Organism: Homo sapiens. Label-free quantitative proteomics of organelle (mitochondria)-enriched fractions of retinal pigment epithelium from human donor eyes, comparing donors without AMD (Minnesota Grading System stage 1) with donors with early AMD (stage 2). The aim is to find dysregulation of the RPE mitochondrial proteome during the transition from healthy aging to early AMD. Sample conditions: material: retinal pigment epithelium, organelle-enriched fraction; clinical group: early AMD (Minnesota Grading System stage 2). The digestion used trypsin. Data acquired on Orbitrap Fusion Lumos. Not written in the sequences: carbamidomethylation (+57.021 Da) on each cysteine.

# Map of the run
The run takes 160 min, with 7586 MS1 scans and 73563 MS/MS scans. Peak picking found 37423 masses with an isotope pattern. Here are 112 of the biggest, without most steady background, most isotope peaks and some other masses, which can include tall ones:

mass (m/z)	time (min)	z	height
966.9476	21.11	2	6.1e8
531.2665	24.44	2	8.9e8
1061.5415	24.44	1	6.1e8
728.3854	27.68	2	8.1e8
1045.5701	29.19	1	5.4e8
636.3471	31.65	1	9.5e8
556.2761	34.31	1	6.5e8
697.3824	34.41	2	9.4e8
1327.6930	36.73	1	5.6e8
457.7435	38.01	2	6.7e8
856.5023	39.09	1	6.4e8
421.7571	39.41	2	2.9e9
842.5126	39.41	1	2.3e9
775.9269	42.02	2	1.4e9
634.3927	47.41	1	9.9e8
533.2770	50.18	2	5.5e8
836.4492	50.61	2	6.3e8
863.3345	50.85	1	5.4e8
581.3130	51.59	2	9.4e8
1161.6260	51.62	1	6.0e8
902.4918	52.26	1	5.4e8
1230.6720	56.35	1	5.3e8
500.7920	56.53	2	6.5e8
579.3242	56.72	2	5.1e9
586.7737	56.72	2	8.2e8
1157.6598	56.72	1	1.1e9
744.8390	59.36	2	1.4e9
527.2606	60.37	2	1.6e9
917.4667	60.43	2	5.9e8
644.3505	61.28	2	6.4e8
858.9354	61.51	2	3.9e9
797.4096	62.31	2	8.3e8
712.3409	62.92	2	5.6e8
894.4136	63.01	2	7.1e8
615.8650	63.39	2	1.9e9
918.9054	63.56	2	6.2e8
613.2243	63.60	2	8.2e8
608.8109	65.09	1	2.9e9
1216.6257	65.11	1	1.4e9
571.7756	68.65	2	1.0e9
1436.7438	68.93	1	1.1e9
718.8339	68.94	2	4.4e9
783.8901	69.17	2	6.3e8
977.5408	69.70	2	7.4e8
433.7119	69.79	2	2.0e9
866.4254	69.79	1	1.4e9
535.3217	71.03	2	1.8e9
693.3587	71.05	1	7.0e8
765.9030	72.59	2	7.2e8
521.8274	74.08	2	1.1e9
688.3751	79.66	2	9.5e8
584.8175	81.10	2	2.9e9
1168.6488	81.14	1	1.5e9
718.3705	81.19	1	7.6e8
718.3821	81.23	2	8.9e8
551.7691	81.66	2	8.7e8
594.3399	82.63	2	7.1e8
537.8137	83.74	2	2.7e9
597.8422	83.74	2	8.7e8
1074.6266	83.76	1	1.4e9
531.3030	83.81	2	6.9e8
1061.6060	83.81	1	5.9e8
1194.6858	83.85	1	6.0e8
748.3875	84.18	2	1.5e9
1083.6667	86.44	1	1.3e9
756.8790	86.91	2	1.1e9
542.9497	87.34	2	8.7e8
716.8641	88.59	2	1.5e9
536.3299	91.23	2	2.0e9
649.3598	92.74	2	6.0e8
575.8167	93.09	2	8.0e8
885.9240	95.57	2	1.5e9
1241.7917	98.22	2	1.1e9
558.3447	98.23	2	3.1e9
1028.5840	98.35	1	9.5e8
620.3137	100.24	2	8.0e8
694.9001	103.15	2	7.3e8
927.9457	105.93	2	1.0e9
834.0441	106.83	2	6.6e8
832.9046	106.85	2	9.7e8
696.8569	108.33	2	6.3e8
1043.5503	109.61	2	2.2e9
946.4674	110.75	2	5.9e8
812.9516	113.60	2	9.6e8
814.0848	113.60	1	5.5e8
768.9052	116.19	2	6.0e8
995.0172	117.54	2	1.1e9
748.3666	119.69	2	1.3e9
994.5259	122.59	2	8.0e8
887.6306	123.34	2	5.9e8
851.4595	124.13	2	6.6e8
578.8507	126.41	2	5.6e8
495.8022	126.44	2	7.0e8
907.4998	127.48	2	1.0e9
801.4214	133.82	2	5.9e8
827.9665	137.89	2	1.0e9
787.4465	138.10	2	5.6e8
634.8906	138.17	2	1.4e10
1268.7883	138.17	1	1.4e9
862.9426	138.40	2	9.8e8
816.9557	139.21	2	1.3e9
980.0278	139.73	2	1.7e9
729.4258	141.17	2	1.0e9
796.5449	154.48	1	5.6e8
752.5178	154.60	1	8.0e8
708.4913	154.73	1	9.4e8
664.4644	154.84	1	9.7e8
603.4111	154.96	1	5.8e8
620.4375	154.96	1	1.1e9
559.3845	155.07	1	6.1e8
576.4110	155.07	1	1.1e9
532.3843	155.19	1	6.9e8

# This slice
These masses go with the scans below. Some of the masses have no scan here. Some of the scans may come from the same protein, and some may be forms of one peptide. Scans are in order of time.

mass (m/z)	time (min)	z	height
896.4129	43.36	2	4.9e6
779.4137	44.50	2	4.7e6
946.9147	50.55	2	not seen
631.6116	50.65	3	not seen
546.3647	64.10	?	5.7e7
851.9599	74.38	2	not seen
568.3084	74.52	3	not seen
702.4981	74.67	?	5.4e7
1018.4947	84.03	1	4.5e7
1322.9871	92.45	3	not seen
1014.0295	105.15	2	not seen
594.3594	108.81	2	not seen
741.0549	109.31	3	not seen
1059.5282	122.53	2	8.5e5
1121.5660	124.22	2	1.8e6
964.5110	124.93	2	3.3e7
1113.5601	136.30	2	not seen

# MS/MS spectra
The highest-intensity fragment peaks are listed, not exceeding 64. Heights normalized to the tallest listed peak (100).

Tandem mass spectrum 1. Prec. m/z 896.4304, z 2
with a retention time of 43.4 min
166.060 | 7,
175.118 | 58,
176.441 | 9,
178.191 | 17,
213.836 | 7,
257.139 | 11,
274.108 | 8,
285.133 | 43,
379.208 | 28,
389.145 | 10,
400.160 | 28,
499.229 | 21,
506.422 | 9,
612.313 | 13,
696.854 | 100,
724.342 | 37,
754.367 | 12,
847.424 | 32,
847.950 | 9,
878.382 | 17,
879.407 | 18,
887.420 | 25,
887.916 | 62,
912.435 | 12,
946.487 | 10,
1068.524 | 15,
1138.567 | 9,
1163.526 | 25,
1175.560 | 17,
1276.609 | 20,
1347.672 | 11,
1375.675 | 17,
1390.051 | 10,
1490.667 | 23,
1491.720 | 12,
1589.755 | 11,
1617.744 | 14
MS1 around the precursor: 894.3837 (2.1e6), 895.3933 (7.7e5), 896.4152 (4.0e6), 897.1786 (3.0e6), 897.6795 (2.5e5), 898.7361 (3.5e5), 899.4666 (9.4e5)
Peptide call: FHDVLGNERPSAYMR
Reliability: firm, 99%
Other contenders: -
From: Transmembrane glycoprotein NMB (GPNMB, Q14956)
Labelled peaks: {"175.118": "y1", "724.342": "y6", "696.854": "y12^2+", "754.367": "y13^2+", "285.133": "b2", "400.160": "b3", "499.229": "b4", "612.313": "b5", "1068.524": "b9", "1617.744": "b14", "1163.526": "y10-NH3", "1276.609": "y11-NH3", "1375.675": "y12-NH3", "257.139": "a2", "1589.755": "a14", "887.420": "prec-H2O^2+", "887.916": "prec-NH3^2+"}

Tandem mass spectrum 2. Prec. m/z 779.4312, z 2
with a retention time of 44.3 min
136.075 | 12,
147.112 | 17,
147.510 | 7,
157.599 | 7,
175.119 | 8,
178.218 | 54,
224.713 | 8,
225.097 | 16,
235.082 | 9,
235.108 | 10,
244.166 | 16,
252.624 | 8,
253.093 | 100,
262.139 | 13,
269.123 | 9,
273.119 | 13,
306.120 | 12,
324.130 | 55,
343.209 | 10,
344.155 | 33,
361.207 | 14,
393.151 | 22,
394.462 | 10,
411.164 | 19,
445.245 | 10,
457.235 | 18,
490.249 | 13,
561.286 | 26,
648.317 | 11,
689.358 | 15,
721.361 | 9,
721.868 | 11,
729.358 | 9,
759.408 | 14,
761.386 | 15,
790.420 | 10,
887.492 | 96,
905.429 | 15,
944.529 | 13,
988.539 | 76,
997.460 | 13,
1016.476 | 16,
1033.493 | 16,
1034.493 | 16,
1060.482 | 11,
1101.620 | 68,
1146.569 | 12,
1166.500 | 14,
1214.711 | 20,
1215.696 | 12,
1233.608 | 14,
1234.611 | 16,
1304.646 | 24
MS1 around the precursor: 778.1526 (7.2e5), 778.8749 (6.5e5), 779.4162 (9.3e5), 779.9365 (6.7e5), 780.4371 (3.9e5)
Peptide call: GSQALLTPTSADKLR
Reliability: good, 90%
Other contenders: -
From: 2-hydroxyacyl-CoA lyase 2 (ILVBL, A1L0T0)
Labelled peaks: {"175.119": "y1", "887.492": "y8", "988.539": "y9", "1101.620": "y10", "1214.711": "y11", "273.119": "b3", "344.155": "b4", "457.235": "b5"}

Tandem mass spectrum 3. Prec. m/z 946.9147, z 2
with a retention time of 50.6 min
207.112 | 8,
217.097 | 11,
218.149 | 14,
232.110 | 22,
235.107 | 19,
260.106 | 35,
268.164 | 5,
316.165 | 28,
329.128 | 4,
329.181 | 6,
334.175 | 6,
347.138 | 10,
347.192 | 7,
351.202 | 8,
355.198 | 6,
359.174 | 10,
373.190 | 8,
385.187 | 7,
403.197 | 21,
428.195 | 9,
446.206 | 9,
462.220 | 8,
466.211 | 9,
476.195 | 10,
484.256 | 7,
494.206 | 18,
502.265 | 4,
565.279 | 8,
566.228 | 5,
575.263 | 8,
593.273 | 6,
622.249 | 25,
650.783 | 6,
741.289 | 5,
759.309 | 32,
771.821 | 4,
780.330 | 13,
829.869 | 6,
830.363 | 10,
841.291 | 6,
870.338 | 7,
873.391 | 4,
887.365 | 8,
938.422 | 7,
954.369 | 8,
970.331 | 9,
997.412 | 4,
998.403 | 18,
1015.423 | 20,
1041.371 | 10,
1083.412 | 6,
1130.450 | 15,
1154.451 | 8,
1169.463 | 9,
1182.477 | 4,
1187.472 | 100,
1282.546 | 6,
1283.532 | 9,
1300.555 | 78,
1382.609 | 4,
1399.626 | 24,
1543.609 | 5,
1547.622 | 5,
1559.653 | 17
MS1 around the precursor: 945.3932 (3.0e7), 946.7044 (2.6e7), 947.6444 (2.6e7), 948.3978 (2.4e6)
Peptide call: FSVCVLGDQQHCDEAK
Reliability: firm, 99%
Other contenders: -
From: Large ribosomal subunit protein uL1 (RPL10A, P62906)
Labelled peaks: {"218.149": "y2", "347.192": "y3", "462.220": "y4", "622.249": "y5", "759.309": "y6", "887.365": "y7", "1015.423": "y8", "1130.450": "y9", "1187.472": "y10", "1300.555": "y11", "650.783": "y11^2+", "1399.626": "y12", "1559.653": "y13", "780.330": "y13^2+", "829.869": "y14^2+", "235.107": "b2", "334.175": "b3", "494.206": "b4", "593.273": "b5", "329.181": "y3-H2O", "870.338": "y7-NH3", "997.412": "y8-H2O", "998.403": "y8-NH3", "1169.463": "y10-H2O", "1282.546": "y11-H2O", "1283.532": "y11-NH3", "1382.609": "y12-NH3", "771.821": "y13-NH3^2+", "217.097": "b2-H2O", "316.165": "b3-H2O", "476.195": "b4-H2O", "575.263": "b5-H2O", "207.112": "a2", "466.211": "a4", "565.279": "a5", "232.110": "internal VC-CO", "260.106": "internal VC", "329.128": "internal SVC-H2O", "347.138": "internal SVC", "359.174": "internal VCV", "373.190": "internal CVL", "446.206": "internal SVCV", "830.363": "y14^2+ iso1"}

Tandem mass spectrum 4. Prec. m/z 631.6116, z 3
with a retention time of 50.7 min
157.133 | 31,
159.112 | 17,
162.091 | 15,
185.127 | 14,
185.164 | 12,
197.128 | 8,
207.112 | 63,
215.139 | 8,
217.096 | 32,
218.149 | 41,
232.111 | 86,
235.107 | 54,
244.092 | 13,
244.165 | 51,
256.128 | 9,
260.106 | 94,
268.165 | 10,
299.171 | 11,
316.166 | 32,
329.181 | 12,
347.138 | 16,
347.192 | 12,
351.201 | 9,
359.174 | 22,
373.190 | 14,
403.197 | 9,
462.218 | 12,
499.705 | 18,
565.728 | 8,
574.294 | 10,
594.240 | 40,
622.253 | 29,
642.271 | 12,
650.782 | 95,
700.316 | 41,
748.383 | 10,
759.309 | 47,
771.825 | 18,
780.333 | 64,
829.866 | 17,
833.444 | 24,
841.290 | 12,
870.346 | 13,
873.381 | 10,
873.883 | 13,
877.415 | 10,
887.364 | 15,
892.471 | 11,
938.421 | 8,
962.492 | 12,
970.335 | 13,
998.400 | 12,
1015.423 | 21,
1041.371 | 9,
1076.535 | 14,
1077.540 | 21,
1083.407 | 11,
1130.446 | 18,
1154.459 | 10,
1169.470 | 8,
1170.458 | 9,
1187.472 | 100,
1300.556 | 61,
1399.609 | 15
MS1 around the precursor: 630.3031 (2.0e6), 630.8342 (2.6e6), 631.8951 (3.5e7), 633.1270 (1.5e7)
The same neutral mass as scan 3, in a different charge state and at about the same time. The peaks in common include that scan's y7, y8, y9, y10, y11, y11^2+, y13^2+ and y14^2+.
Peptide call: FSVCVLGDQQHCDEAK
Reliability: firm, 99%
Other contenders: -
From: Large ribosomal subunit protein uL1 (RPL10A, P62906)
Labelled peaks: {"218.149": "y2", "347.192": "y3", "462.218": "y4", "622.253": "y5", "759.309": "y6", "887.364": "y7", "1015.423": "y8", "1130.446": "y9", "565.728": "y9^2+", "1187.472": "y10", "594.240": "y10^2+", "1300.556": "y11", "650.782": "y11^2+", "700.316": "y12^2+", "780.333": "y13^2+", "829.866": "y14^2+", "873.381": "y15^2+", "235.107": "b2", "329.181": "y3-H2O", "870.346": "y7-NH3", "998.400": "y8-NH3", "499.705": "y8-NH3^2+", "1169.470": "y10-H2O", "642.271": "y11-NH3^2+", "771.825": "y13-NH3^2+", "217.096": "b2-H2O", "316.166": "b3-H2O", "207.112": "a2", "232.111": "internal VC-CO", "244.092": "internal DQ", "260.106": "internal VC", "347.138": "internal SVC", "359.174": "internal VCV", "373.190": "internal CVL", "873.883": "y15^2+ iso1"}

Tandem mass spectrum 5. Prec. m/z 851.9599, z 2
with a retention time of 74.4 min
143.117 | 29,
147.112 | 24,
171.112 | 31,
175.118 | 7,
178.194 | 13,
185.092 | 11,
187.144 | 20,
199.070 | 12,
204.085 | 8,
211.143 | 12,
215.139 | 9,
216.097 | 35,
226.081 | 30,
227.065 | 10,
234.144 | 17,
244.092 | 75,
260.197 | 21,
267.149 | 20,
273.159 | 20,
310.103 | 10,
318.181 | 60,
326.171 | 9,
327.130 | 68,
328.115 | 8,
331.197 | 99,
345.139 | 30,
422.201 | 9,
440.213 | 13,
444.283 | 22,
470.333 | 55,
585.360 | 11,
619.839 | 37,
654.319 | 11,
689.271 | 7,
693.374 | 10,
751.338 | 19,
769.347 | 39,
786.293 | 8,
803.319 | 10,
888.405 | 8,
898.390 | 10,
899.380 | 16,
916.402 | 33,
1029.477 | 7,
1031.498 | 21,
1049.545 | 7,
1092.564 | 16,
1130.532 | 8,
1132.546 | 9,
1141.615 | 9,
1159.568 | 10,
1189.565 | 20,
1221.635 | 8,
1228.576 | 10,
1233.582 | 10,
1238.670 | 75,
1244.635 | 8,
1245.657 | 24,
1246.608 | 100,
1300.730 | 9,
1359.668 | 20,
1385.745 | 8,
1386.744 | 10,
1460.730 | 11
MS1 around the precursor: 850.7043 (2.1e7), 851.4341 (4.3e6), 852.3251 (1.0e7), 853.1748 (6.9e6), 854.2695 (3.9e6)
Peptide call: AVFFPGNQEKDPLLK
Reliability: firm, 99%
Other contenders: -
From: Transmembrane glycoprotein NMB (GPNMB, Q14956)
Labelled peaks: {"147.112": "y1", "260.197": "y2", "470.333": "y4", "585.360": "y5", "1141.615": "y10", "1238.670": "y11", "619.839": "y11^2+", "1385.745": "y12", "693.374": "y12^2+", "171.112": "b2", "318.181": "b3", "1233.582": "b11", "1221.635": "y11-NH3", "143.117": "a2", "326.171": "internal DPL", "654.319": "internal PGNQEK", "1386.744": "y12 iso1"}

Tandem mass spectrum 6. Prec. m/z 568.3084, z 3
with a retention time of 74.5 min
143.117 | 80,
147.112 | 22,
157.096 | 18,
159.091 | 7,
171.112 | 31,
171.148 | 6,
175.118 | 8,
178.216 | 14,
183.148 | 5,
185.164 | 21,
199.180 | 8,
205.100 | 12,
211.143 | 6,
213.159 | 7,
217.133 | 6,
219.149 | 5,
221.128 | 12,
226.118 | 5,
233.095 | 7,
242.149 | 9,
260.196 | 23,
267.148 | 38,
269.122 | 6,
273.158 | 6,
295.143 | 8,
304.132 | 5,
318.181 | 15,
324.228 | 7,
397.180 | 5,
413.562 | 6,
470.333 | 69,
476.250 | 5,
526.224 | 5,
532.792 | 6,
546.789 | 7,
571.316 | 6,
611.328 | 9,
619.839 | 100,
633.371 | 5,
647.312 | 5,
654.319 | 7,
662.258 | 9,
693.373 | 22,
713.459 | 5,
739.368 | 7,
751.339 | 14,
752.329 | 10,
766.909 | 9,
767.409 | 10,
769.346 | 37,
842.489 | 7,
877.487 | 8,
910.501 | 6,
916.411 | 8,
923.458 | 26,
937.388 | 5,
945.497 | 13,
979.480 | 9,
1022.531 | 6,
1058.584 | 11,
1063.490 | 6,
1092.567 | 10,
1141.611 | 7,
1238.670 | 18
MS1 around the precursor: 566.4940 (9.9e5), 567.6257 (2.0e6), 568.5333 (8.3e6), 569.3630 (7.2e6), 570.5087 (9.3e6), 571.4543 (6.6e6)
The same neutral mass as scan 5, in a different charge state and at about the same time. Shared peaks include that scan's b3, y1, y2, y4, y10, y11, y11^2+ and y12^2+.
Peptide call: AVFFPGNQEKDPLLK
Reliability: firm, 99%
Other contenders: -
From: Transmembrane glycoprotein NMB (GPNMB, Q14956)
Labelled peaks: {"147.112": "y1", "260.196": "y2", "470.333": "y4", "713.459": "y6", "842.489": "y7", "1141.611": "y10", "571.316": "y10^2+", "1238.670": "y11", "619.839": "y11^2+", "693.373": "y12^2+", "766.909": "y13^2+", "171.112": "b2", "318.181": "b3", "611.328": "y11-NH3^2+", "143.117": "a2", "183.148": "internal PL-CO", "211.143": "internal PL", "267.148": "internal FF-CO", "269.122": "internal PGN", "295.143": "internal FF", "324.228": "internal PLL", "397.180": "internal PGNQ", "526.224": "internal PGNQE", "654.319": "internal PGNQEK", "767.409": "y13^2+ iso1"}

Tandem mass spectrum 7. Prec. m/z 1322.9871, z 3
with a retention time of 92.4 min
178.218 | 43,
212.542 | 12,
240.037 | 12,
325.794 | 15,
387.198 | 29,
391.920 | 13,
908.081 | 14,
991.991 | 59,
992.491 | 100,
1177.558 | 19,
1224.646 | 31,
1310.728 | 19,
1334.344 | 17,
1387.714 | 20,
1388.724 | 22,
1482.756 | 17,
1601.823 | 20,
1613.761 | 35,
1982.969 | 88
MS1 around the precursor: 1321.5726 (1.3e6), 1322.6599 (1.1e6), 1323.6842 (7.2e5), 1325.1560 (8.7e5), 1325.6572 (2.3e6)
Peptide call: GVPVPTAKWTTDGSEIKTDEHYTVETDNFSSVLTIK at M+1
Reliability: tentative, 55%
Other contenders: none of these (tentative, 45%)
From: Titin (TTN, Q8WZ42), if the peptide is right
Labelled peaks: {"1224.646": "y11", "1982.969": "y17", "991.991": "y17^2+", "992.491": "b19^2+"}

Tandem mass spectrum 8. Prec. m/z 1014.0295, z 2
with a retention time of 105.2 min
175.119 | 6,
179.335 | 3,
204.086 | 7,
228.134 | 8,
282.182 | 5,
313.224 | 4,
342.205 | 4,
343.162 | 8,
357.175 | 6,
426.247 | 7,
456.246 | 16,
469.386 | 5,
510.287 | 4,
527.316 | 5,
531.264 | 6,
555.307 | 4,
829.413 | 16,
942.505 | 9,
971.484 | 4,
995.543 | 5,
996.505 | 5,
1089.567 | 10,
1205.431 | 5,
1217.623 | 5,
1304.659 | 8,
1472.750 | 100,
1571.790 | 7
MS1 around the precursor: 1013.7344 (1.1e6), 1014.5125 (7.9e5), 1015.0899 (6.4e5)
Peptide call: VGALDVPASQFLGSATSPGPR
Reliability: firm, 99%
Other contenders: -
From: Tuberin (TSC2, P49815)
Labelled peaks: {"175.119": "y1", "426.247": "y4", "829.413": "y9", "942.505": "y10", "1089.567": "y11", "1217.623": "y12", "1304.659": "y13", "1472.750": "y15", "228.134": "b3", "456.246": "b5", "555.307": "b6", "527.316": "a6", "343.162": "internal TSPG", "357.175": "internal GALD"}

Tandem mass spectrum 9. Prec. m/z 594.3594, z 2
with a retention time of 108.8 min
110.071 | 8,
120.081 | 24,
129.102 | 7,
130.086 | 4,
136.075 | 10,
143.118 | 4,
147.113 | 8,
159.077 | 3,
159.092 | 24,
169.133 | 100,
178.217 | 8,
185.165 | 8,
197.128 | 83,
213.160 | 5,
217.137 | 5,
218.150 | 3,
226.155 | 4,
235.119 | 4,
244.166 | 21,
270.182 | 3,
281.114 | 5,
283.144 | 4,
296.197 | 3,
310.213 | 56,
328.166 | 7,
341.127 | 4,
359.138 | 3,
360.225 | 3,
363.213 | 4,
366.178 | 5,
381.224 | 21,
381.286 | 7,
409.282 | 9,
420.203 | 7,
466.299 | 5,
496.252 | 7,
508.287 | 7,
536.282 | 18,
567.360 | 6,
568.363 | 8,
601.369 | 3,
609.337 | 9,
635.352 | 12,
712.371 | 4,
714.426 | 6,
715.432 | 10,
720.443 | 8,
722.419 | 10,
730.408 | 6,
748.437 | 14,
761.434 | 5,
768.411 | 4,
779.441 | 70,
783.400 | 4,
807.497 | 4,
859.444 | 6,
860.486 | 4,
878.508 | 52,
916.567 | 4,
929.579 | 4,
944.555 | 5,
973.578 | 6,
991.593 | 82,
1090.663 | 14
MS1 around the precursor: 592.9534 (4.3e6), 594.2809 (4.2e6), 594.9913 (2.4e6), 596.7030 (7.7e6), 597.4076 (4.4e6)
Peptide call: VPEKKAPPPPK
Reliability: fair, 75%
Other contenders: none of these (speculative, 25%)
From: Titin (TTN, Q8WZ42), if the peptide is right
Labelled peaks: {"147.113": "y1", "244.166": "y2", "991.593": "y9", "197.128": "b2", "944.555": "b9", "129.102": "y1-H2O", "130.086": "y1-NH3", "226.155": "y2-H2O", "973.578": "y9-H2O", "169.133": "a2", "916.567": "a9"}

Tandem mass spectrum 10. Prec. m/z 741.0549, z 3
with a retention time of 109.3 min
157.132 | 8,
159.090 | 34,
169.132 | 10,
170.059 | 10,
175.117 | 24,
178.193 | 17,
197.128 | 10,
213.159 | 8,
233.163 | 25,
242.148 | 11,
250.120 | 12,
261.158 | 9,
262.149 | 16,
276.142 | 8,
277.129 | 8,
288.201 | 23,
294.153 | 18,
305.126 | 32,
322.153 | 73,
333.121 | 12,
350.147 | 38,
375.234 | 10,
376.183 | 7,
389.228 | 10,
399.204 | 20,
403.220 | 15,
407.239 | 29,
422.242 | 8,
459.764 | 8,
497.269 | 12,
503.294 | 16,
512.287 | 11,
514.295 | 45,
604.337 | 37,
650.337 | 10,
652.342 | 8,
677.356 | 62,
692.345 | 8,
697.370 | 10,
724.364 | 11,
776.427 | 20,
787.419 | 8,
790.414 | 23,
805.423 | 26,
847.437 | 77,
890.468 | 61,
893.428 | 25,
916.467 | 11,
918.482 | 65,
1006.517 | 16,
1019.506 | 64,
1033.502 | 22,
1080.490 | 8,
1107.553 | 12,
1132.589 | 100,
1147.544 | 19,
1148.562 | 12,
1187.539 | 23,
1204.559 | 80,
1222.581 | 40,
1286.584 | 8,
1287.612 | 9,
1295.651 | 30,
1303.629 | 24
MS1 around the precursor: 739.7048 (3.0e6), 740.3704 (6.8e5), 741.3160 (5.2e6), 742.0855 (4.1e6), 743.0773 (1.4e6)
Peptide call: (+27.99)-HKIPVMALVGNDAGWTQISR
Reliability: fair, 80%
Other contenders: HK(+27.99)IPVMALVGNDAGWTQISR (speculative, 5%); none of these (speculative, 15%)
The site of the modification is ambiguous.
From: 2-hydroxyacyl-CoA lyase 2 (ILVBL, A1L0T0)
Labelled peaks (top candidate): {"175.117": "y1", "262.149": "y2", "375.234": "y3", "503.294": "y4", "604.337": "y5", "790.414": "y6", "847.437": "y7", "918.482": "y8", "1033.502": "y9", "1147.544": "y10", "1204.559": "y11", "1303.629": "y12", "294.153": "b2", "407.239": "b3", "805.423": "b7", "403.220": "b7^2+", "459.764": "b8^2+", "652.342": "b12^2+", "1187.539": "y11-NH3", "1286.584": "y12-NH3", "276.142": "b2-H2O", "277.129": "b2-NH3", "389.228": "b3-H2O", "787.419": "b7-H2O", "399.204": "internal PVMA", "512.287": "internal PVMAL", "159.090": "imm W"}

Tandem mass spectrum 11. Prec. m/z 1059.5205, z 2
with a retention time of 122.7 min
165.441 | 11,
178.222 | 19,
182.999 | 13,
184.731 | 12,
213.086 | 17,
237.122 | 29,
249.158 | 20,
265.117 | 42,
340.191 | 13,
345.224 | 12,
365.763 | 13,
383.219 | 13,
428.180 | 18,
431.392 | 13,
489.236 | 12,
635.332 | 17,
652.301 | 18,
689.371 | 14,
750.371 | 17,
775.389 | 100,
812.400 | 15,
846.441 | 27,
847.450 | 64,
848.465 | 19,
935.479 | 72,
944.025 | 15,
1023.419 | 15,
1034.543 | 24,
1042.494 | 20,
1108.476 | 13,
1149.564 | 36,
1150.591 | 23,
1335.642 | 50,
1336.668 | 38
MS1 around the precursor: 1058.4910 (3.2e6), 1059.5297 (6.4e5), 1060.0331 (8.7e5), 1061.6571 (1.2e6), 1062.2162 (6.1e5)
Peptide call: TYYIELWDVGGSVGSASSVK
Reliability: good, 90%
Other contenders: -
From: Rab-like protein 3 (RABL3, Q5HYI8)
Labelled peaks: {"635.332": "y7", "935.479": "y11", "1034.543": "y12", "1149.564": "y13", "1335.642": "y14", "265.117": "b2", "428.180": "b3", "652.301": "b5-H2O", "237.122": "a2"}

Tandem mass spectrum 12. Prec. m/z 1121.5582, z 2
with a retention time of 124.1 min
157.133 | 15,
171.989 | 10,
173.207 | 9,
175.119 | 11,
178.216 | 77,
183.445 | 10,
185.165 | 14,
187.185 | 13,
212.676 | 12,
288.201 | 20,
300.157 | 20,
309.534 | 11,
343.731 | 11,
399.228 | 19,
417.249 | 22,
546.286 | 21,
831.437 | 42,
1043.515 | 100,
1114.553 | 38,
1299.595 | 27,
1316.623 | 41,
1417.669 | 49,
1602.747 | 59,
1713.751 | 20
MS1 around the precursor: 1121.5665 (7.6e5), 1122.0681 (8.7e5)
Peptide call: LVEGLQGQTW(+15.99)APDWVEELR
Reliability: good, 90%
Other contenders: -
From: 2-hydroxyacyl-CoA lyase 2 (ILVBL, A1L0T0)
Labelled peaks: {"175.119": "y1", "288.201": "y2", "417.249": "y3", "546.286": "y4", "831.437": "y6", "1043.515": "y8", "1114.553": "y9", "1316.623": "y10", "1417.669": "y11", "1602.747": "y13", "399.228": "b4", "1299.595": "y10-NH3", "185.165": "a2", "300.157": "internal EGL"}

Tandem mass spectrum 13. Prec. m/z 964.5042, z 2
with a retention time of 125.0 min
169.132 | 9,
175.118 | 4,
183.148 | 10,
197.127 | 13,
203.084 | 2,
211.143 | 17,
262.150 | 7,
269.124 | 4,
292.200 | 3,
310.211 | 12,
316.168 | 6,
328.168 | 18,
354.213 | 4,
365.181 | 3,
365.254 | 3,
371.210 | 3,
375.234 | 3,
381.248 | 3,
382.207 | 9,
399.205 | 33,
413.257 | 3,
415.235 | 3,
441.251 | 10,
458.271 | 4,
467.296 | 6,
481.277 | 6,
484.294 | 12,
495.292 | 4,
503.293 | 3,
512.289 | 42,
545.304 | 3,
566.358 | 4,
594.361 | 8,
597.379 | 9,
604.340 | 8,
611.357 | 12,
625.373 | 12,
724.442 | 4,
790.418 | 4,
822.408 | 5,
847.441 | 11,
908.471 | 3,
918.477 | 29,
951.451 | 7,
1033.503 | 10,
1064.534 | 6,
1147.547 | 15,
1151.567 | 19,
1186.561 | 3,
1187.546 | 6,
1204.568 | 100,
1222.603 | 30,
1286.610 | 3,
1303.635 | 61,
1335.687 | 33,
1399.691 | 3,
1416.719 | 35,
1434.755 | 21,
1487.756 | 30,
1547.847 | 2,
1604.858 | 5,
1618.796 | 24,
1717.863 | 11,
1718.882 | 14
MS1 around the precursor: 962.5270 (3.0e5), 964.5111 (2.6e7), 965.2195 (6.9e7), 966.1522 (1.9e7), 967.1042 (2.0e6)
Peptide call: IPVMALVGNDAGWTQISR
Reliability: firm, 99%
Other contenders: -
From: 2-hydroxyacyl-CoA lyase 2 (ILVBL, A1L0T0)
Labelled peaks: {"175.118": "y1", "262.150": "y2", "375.234": "y3", "503.293": "y4", "604.340": "y5", "790.418": "y6", "847.441": "y7", "918.477": "y8", "1033.503": "y9", "1147.547": "y10", "1204.568": "y11", "1303.635": "y12", "1416.719": "y13", "1487.756": "y14", "1618.796": "y15", "1717.863": "y16", "211.143": "b2", "310.211": "b3", "441.251": "b4", "512.289": "b5", "625.373": "b6", "724.442": "b7", "1186.561": "y11-H2O", "1187.546": "y11-NH3", "1286.610": "y12-NH3", "1399.691": "y13-NH3", "292.200": "b3-H2O", "1064.534": "b11-NH3", "183.148": "a2", "413.257": "a4", "484.294": "a5", "597.379": "a6", "169.132": "internal PV-CO", "197.127": "internal PV", "203.084": "internal MA", "316.168": "internal MAL", "328.168": "internal PVM", "399.205": "internal PVMA", "415.235": "internal VMAL", "611.357": "internal PVMALV"}
Probable second peptide in the scan: LPNGLVIASLENYSPVSR [z=2] - b4 382.207, y4 458.271, b5 495.292, y5 545.304, b6 594.361, y7 822.408, y8 951.451, y10 1151.567, y11 1222.603, y12 1335.687, y13 1434.755, y14 1547.847, y15 1604.858

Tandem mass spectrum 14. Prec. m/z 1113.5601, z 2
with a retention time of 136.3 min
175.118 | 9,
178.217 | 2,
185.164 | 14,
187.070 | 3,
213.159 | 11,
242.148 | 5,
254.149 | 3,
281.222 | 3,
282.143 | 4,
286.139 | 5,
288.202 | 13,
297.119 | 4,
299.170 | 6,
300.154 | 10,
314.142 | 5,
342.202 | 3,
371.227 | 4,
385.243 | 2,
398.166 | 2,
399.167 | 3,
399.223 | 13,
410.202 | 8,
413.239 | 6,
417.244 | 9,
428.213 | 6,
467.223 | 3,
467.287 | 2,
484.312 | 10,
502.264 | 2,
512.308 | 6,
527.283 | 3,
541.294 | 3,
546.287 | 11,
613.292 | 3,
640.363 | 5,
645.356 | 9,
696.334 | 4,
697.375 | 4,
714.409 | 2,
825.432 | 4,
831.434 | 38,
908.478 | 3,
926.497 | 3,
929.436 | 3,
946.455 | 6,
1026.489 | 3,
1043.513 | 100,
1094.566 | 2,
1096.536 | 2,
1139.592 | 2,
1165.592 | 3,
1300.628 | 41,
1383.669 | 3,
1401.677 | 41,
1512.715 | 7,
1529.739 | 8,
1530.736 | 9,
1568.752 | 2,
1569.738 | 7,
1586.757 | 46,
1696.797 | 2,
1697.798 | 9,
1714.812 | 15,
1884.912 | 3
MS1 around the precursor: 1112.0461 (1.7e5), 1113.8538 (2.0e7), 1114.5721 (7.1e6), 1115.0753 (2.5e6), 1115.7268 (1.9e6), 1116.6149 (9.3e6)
Compared with scan 12, this peptide measures about 16.00 Da lighter. The peaks in common include scan 12's b4, y1, y2, y3, y4, y6 and y8. Moved by the same mass: that scan's y10 to 1300.628, y11 to 1401.677, y13 to 1586.757.
Peptide call: LVEGLQGQTWAPDWVEELR
Reliability: firm, 99%
Other contenders: -
From: 2-hydroxyacyl-CoA lyase 2 (ILVBL, A1L0T0)
Labelled peaks: {"175.118": "y1", "288.202": "y2", "417.244": "y3", "546.287": "y4", "645.356": "y5", "831.434": "y6", "946.455": "y7", "1043.513": "y8", "1300.628": "y10", "1401.677": "y11", "1529.739": "y12", "1586.757": "y13", "1714.812": "y14", "1884.912": "y16", "213.159": "b2", "342.202": "b3", "399.223": "b4", "512.308": "b5", "640.363": "b6", "926.497": "b9", "929.436": "y7-NH3", "1026.489": "y8-NH3", "1096.536": "y9-H2O", "1383.669": "y11-H2O", "1512.715": "y12-NH3", "1568.752": "y13-H2O", "1569.738": "y13-NH3", "1696.797": "y14-H2O", "1697.798": "y14-NH3", "908.478": "b9-H2O", "1094.566": "b10-H2O", "1165.592": "b11-H2O", "185.164": "a2", "371.227": "a4", "484.312": "a5", "187.070": "internal EG", "242.148": "internal LQ", "282.143": "internal EGL-H2O", "286.139": "internal VEG", "299.170": "internal GLQ", "300.154": "internal EGL", "314.142": "internal QGQ", "399.167": "internal PDW", "428.213": "internal EGLQ", "1530.736": "y12 iso1"}

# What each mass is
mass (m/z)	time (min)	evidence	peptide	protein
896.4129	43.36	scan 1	FHDVLGNERPSAYMR	GPNMB
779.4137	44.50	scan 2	GSQALLTPTSADKLR	ILVBL
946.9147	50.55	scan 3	FSVCVLGDQQHCDEAK	RPL10A
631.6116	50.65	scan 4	FSVCVLGDQQHCDEAK	RPL10A
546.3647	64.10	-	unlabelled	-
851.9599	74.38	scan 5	AVFFPGNQEKDPLLK	GPNMB
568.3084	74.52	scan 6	AVFFPGNQEKDPLLK	GPNMB
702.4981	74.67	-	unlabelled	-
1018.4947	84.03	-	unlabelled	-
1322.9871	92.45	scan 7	GVPVPTAKWTTDGSEIKTDEHYTVETDNFSSVLTIK at M+1 (uncertain)	TTN, if the peptide is right
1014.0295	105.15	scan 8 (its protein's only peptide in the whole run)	VGALDVPASQFLGSATSPGPR	TSC2 (rests on one peptide)
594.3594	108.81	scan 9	VPEKKAPPPPK (uncertain)	TTN, if the peptide is right
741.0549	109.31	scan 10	(+27.99)-HKIPVMALVGNDAGWTQISR (site uncertain)	ILVBL
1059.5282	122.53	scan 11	TYYIELWDVGGSVGSASSVK	RABL3
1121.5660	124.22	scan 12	LVEGLQGQTW(+15.99)APDWVEELR	ILVBL
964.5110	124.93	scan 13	IPVMALVGNDAGWTQISR	ILVBL
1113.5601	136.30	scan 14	LVEGLQGQTWAPDWVEELR	ILVBL

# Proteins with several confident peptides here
- Scans 1, 5 and 6: 2 peptides of Transmembrane glycoprotein NMB (GPNMB, Q14956). These scans cover residues 25-39 and 550-564 of its 572 residues.
- Scans 2, 10, 12, 13 and 14: 4 peptides of 2-hydroxyacyl-CoA lyase 2 (ILVBL, A1L0T0). These scans cover residues 291-305, 405-423 and 537-556 of its 632 residues.